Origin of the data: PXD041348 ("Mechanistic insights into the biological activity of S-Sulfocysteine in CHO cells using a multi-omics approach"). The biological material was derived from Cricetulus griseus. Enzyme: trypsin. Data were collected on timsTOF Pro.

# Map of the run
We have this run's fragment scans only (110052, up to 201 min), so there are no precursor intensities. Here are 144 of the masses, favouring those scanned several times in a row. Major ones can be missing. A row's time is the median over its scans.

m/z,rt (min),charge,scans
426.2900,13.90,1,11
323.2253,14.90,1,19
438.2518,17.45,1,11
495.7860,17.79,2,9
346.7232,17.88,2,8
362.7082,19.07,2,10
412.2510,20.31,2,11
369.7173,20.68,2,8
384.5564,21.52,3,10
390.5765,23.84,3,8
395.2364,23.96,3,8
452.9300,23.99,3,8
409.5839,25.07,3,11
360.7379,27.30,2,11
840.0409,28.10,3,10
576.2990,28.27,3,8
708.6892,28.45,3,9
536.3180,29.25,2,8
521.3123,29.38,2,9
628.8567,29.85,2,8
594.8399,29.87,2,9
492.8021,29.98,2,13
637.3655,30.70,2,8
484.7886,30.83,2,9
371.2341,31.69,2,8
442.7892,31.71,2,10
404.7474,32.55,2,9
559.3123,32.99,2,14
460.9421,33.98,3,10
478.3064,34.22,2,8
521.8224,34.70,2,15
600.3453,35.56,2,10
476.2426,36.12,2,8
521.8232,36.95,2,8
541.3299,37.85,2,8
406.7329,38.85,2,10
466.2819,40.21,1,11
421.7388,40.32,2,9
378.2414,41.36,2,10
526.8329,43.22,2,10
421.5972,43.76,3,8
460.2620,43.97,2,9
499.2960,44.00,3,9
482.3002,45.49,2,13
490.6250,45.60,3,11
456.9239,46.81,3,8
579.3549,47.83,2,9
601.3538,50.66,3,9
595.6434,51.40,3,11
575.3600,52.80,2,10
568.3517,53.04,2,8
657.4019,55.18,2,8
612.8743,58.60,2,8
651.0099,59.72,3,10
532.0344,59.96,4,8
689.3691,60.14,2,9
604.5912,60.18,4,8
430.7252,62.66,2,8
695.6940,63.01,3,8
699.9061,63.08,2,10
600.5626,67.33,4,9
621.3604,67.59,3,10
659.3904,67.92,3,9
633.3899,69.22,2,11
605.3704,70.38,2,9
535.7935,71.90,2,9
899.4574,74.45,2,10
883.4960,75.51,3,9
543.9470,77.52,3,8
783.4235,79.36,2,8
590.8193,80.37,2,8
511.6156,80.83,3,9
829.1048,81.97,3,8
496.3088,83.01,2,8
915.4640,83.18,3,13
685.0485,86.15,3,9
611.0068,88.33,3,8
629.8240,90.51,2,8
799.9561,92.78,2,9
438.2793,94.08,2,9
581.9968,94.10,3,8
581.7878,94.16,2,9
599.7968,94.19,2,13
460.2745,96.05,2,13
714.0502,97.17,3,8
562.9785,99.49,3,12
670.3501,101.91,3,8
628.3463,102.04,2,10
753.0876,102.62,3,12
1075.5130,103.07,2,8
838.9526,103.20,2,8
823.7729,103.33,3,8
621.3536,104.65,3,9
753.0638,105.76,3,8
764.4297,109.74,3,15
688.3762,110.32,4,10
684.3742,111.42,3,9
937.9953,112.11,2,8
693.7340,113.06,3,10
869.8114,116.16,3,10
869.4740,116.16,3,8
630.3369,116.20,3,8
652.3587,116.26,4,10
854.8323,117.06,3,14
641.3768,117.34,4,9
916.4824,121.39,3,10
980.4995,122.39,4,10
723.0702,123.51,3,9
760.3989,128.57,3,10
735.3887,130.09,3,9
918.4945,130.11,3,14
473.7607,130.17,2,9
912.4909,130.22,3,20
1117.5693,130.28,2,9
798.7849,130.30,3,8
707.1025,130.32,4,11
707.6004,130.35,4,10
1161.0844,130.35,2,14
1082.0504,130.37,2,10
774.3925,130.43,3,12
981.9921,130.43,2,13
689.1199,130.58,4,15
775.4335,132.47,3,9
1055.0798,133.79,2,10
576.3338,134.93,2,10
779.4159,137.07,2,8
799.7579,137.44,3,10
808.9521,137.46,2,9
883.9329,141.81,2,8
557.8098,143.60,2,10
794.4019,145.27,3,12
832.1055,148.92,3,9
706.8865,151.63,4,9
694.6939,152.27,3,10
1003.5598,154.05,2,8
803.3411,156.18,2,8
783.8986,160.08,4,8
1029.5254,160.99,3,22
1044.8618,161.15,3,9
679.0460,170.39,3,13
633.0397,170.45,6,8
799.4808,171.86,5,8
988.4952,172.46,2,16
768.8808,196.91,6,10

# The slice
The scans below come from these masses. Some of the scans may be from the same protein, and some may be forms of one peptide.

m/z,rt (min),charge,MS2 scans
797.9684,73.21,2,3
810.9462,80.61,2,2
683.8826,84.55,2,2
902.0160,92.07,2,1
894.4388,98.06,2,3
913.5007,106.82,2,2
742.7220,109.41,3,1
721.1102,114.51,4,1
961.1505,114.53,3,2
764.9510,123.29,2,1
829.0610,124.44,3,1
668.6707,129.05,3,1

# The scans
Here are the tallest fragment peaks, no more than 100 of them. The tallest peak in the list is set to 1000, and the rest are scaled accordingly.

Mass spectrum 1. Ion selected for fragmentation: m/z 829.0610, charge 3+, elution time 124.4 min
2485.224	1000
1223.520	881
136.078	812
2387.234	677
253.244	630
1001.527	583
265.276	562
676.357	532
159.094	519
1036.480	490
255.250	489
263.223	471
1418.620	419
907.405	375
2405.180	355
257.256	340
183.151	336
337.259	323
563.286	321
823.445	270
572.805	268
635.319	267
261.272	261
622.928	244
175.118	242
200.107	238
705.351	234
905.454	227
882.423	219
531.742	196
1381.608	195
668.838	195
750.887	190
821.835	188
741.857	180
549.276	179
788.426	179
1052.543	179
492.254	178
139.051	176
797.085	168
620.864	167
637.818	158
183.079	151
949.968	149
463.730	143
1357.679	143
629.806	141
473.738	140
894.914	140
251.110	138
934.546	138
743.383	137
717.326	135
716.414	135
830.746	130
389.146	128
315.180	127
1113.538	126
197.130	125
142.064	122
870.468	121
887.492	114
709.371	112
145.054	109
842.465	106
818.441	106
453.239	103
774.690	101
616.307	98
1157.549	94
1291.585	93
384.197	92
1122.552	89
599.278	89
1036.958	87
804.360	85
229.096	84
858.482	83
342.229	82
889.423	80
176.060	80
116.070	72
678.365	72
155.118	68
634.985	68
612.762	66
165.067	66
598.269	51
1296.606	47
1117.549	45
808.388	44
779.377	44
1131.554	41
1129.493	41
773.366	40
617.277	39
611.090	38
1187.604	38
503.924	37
Explained peaks: 175.12 y1 +R; 808.39 y7; 905.45 y8 +P; 1036.48 y9 +M; 676.36 b4; 1001.53 b7 +PID; 1187.60 b8 +W; 894.91 y16-H2O++; 159.09 imm W
Top candidate: [TMTpro]-AENGPIDWSGDMPVSC[Carbamidomethyl]SLSR picked at isotope +3 (medium, 75%)
Source protein: Serine/threonine-protein kinase TBK1 (LOC100770091, A0A8C2LUS8), if the peptide is right

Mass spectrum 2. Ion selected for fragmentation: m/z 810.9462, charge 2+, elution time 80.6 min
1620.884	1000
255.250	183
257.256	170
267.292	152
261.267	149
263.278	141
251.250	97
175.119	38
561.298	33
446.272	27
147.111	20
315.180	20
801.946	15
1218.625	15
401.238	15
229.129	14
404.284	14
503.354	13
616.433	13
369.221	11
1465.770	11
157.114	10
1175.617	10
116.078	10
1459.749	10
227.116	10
Explained peaks: 175.12 y1 +R; 446.27 y4 +IAS; 561.30 y5 +D; 404.28 b1 +[TMTpro]-V; 503.35 b2 +V; 616.43 b3 +I; 1175.62 b8; 315.18 y3-H2O; 801.95 precursor-H2O++; 1620.88 precursor
Top candidate: [TMTpro]-VVIQSNDDIASR (fairly high, 90%)
Source protein: ubiquitinyl hydrolase 1 (Usp9x, A0A8C2MVQ0)

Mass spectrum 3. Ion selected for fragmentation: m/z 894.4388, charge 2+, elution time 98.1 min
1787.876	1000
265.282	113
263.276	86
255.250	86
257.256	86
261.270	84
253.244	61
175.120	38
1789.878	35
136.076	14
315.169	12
Explained peaks: 175.12 y1 +R; 1787.88 precursor; 136.08 imm Y
Top candidate: [TMTpro]-C[Carbamidomethyl]LAENAVYLC[Carbamidomethyl]DR (low, 60%)
Source protein: ubiquitinyl hydrolase 1 (Usp9x, A0A8C2MVQ0), if the peptide is right

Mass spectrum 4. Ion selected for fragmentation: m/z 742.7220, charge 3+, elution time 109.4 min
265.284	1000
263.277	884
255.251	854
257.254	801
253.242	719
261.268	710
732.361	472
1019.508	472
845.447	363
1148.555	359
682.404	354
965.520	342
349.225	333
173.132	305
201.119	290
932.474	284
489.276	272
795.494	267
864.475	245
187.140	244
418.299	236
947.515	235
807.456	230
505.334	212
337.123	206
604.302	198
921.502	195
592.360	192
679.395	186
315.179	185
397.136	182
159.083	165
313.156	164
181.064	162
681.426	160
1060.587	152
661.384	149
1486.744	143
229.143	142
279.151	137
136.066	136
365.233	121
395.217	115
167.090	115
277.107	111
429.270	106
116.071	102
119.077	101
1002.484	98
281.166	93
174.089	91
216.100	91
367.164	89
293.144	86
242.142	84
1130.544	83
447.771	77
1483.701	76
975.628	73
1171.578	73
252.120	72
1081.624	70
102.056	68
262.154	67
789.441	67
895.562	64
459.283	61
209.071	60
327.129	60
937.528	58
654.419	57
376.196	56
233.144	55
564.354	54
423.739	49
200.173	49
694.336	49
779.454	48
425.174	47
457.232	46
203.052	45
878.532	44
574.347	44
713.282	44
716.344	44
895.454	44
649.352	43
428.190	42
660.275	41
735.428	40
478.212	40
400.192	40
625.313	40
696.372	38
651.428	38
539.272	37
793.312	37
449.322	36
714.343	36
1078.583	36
Explained peaks: 262.15 y2 +SR; 376.20 y3 +N; 489.28 y4 +I; 604.30 y5 +D; 732.36 y6 +Q; 845.45 y7 +L; 932.47 y8 +S; 1019.51 y9 +S; 1148.56 y10 +E; 418.30 b1 +[TMTpro]-L; 505.33 b2 +S; 592.36 b3 +S; 679.40 b4 +S; 807.46 b5 +Q; 864.48 b6 +G; 965.52 b7 +T; 714.34 y6-H2O; 1002.48 y9-NH3; 1130.54 y10-H2O; 574.35 b3-H2O; 661.38 b4-H2O; 789.44 b5-H2O; 947.52 b7-H2O; 1060.59 b8-H2O; 779.45 a5; 937.53 a7; 102.06 imm E
Top candidate: [TMTpro]-LSSSQGTIESSLQDINSR (high, 99%)
Source protein: Serine/threonine-protein kinase TBK1 (LOC100770091, A0A8C2LUS8)

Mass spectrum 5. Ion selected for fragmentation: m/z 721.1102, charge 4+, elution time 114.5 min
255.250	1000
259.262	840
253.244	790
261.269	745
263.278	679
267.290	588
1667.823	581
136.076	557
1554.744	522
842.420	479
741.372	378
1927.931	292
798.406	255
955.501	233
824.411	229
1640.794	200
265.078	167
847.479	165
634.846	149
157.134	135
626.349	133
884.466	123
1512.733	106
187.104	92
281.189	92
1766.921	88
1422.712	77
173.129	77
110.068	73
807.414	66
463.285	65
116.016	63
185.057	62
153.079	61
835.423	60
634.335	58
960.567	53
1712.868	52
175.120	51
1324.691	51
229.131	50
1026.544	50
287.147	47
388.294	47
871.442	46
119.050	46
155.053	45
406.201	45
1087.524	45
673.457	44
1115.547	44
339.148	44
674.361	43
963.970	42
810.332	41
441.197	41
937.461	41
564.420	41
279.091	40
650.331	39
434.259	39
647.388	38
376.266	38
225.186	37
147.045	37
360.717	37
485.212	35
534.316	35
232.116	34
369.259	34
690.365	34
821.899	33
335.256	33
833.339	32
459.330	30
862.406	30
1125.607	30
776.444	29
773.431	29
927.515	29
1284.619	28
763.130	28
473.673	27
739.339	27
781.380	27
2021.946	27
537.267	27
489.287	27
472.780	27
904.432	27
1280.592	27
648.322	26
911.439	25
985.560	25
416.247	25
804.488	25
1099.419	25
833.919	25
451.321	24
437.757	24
Explained peaks: 175.12 y1 +R; 634.34 y8++; 1554.74 y11 +DGD; 1667.82 y12 +L; 1766.92 y13 +V; 963.97 y14++ +C[Carbamidomethyl]; 463.29 b2 +[TMTpro]-AS; 626.35 b3 +Y; 741.37 b4 +D; 842.42 b5 +T; 955.50 b6 +L; 1115.55 b7 +C[Carbamidomethyl]; 229.13 y2-NH3; 1422.71 y10-NH3; 824.41 b5-H2O; 927.52 a6; 136.08 imm Y
Top candidate: [TMTpro]-ASYDTLC[Carbamidomethyl]VLDGDK[TMTpro]DSINC[Carbamidomethyl]AR (high, 99%)
Source protein: ubiquitinyl hydrolase 1 (Usp9x, A0A8C2MVQ0)

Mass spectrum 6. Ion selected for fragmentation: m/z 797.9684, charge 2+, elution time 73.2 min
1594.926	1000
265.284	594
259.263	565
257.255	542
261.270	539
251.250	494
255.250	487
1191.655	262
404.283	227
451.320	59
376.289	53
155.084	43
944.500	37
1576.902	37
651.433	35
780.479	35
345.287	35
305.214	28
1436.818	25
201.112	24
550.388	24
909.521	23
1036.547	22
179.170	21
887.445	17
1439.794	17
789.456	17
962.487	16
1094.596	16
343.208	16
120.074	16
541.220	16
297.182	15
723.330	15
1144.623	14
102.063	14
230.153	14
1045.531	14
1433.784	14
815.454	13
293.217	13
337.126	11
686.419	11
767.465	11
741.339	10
Explained peaks: 451.32 y1 +K[TMTpro]; 550.39 y2 +V; 651.43 y3 +T; 780.48 y4 +E; 909.52 y5 +E; 1094.60 y7 +GQ; 1191.66 y8 +P; 404.28 b1 +[TMTpro]-V; 686.42 b4 +PGQ; 815.45 b5 +E; 944.50 b6 +E; 1144.62 b8 +TV; 376.29 a1; 789.46 precursor-NH3++; 1594.93 precursor; 305.21 tag ion
Top candidate: [TMTpro]-VPGQEETVK[TMTpro] (high, 99%)
Source protein: ubiquitinyl hydrolase 1 (Usp9x, A0A8C2MVQ0)

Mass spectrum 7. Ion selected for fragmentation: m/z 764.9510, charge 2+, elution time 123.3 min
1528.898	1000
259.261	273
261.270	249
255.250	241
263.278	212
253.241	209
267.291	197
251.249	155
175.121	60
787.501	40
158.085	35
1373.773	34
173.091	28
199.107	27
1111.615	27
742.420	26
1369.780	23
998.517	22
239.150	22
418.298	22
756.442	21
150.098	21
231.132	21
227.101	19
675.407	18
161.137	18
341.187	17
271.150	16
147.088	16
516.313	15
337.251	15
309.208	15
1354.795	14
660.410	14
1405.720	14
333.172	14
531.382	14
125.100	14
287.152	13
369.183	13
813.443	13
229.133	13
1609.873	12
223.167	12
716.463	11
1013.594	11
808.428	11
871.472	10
Explained peaks: 175.12 y1 +R; 516.31 y4 +ILD; 742.42 y6 +PE; 813.44 y7 +A; 998.52 y9 +QG; 1111.62 y10 +L; 418.30 b1 +[TMTpro]-I; 531.38 b2 +L; 716.46 b4 +QG; 787.50 b5 +A; 1013.59 b7 +PE; 1354.80 b10 +ILD; 756.44 precursor-NH3++; 1528.90 precursor
Top candidate: [TMTpro]-ILQGAPEILDR (fairly high, 90%)
Source protein: Exopolyphosphatase PRUNE1 (Prune1, G3H2Y2)

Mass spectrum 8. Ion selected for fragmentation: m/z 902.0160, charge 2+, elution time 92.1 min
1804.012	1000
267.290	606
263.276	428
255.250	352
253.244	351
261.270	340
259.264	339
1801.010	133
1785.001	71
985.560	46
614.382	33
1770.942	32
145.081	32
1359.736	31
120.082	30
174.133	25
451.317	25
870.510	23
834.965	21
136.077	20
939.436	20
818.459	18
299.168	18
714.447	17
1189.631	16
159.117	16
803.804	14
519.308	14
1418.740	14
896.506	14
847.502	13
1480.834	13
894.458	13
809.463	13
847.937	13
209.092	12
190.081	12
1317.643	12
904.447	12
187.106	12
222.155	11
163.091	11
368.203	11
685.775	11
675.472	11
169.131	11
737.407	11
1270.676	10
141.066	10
Explained peaks: none made
Top candidate: no peptide assigned

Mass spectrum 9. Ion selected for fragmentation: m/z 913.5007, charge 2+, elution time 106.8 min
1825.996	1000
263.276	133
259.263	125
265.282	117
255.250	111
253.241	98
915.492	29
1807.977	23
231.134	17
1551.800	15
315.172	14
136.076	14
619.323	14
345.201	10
Explained peaks: 619.32 y5-H2O; 1826.00 precursor; 136.08 imm Y
Top candidate: [TMTpro]-IISSNQELIYEGR (low, 60%)
Source protein: Serine/threonine-protein kinase TBK1 (LOC100770091, A0A8C2LUS8), if the peptide is right

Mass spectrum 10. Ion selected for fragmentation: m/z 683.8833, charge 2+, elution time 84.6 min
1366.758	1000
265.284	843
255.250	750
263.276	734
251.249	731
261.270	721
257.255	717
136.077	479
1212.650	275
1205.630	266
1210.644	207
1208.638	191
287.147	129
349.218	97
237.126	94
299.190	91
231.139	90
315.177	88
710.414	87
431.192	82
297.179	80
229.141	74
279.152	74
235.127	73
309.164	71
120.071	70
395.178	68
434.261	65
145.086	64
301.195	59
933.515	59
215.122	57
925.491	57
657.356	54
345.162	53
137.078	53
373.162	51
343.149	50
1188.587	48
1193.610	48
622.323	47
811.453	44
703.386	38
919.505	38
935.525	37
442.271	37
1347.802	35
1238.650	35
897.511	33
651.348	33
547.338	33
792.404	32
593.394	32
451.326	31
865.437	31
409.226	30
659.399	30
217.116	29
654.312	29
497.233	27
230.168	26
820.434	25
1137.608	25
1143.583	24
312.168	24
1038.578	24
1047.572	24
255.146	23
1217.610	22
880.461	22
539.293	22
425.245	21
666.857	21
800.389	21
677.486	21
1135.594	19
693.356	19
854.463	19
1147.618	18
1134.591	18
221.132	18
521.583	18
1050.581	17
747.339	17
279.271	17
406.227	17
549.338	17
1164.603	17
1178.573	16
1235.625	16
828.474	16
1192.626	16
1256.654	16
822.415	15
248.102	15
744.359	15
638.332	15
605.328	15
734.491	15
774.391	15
Explained peaks: 442.27 y4; 657.36 y6 +TN; 820.43 y7 +Y; 933.52 y8 +I; 434.26 b1 +[TMTpro]-E; 547.34 b2 +I; 710.41 b3 +Y; 811.45 b4 +T; 925.49 b5 +N; 1038.58 b6 +L; 255.15 y2-NH3; 312.17 y3-NH3; 425.25 y4-NH3; 539.29 y5-NH3; 1366.76 precursor; 136.08 imm Y
Top candidate: [TMTpro]-EIYTNLGPR (fairly high, 90%)
Source protein: ubiquitinyl hydrolase 1 (Usp9x, A0A8C2MVQ0)

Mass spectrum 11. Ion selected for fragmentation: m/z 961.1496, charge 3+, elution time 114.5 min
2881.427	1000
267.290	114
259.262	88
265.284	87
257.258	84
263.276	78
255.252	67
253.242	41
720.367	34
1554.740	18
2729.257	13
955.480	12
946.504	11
Explained peaks: 720.37 y10++; 1554.74 y11 +D; 955.48 precursor-NH3+++; 2881.43 precursor
Top candidate: [TMTpro]-ASYDTLC[Carbamidomethyl]VLDGDK[TMTpro]DSINC[Carbamidomethyl]AR (low, 60%)
Source protein: ubiquitinyl hydrolase 1 (Usp9x, A0A8C2MVQ0), if the peptide is right

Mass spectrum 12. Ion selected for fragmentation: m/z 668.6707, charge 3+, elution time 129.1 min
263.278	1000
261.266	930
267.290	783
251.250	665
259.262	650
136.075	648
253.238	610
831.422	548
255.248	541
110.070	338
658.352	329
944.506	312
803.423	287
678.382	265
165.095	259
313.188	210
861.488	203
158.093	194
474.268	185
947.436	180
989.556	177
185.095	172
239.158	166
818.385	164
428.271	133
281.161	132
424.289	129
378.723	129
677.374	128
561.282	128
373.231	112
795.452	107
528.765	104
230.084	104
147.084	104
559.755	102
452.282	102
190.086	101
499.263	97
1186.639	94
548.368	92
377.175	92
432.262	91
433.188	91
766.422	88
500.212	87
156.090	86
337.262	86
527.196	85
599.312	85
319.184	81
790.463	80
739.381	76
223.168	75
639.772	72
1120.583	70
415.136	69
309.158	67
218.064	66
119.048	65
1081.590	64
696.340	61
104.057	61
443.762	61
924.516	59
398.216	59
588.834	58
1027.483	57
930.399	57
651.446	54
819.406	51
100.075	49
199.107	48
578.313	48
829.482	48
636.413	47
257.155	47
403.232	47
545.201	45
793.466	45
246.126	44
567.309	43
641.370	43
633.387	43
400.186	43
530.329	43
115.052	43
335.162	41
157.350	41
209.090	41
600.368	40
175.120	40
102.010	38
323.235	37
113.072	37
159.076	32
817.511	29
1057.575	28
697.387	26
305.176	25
Explained peaks: 175.12 y1 +R; 403.23 y3 +EV; 474.27 y4 +A; 658.35 y6 +PS; 818.39 y7 +C[Carbamidomethyl]; 947.44 y8 +E; 452.28 b1 +[TMTpro]-F; 831.42 b4 +SEY; 944.51 b5 +L; 1057.58 b6 +L; 1186.64 b7 +E; 158.09 y1-NH3; 930.40 y8-NH3; 424.29 a1; 803.42 a4; 136.08 imm Y
Top candidate: [TMTpro]-FSEYLLEC[Carbamidomethyl]PSAEVR (high, 99%)
Source protein: ubiquitinyl hydrolase 1 (Usp9x, A0A8C2MVQ0)

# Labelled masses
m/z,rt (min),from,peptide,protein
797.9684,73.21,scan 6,[TMTpro]-VPGQEETVK[TMTpro],Usp9x
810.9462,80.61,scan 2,[TMTpro]-VVIQSNDDIASR,Usp9x
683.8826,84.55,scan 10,[TMTpro]-EIYTNLGPR,Usp9x
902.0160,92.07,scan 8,not assigned,-
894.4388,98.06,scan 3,[TMTpro]-C[Carbamidomethyl]LAENAVYLC[Carbamidomethyl]DR (uncertain),"Usp9x, if the peptide is right"
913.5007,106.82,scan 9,[TMTpro]-IISSNQELIYEGR (uncertain),"Serine/threonine-protein kinase TBK1 (A0A8C2LUS8), if the peptide is right"
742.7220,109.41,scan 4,[TMTpro]-LSSSQGTIESSLQDINSR,Serine/threonine-protein kinase TBK1 (A0A8C2LUS8)
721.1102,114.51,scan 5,[TMTpro]-ASYDTLC[Carbamidomethyl]VLDGDK[TMTpro]DSINC[Carbamidomethyl]AR,Usp9x
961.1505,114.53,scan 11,[TMTpro]-ASYDTLC[Carbamidomethyl]VLDGDK[TMTpro]DSINC[Carbamidomethyl]AR (uncertain),"Usp9x, if the peptide is right"
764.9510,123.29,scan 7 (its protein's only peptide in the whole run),[TMTpro]-ILQGAPEILDR,Prune1 (rests on one peptide)
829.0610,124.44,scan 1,[TMTpro]-AENGPIDWSGDMPVSC[Carbamidomethyl]SLSR picked at isotope +3 (uncertain),"Serine/threonine-protein kinase TBK1 (A0A8C2LUS8), if the peptide is right"
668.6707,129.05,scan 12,[TMTpro]-FSEYLLEC[Carbamidomethyl]PSAEVR,Usp9x

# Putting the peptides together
- Scans 2, 5, 6, 10 and 12: 5 peptides of ubiquitinyl hydrolase 1 (Usp9x, A0A8C2MVQ0). These scans cover residues 321-329, 782-793, 800-808, 830-849 and 2104-2117 of its 2558 residues. Scans 3 and 11 may belong here too.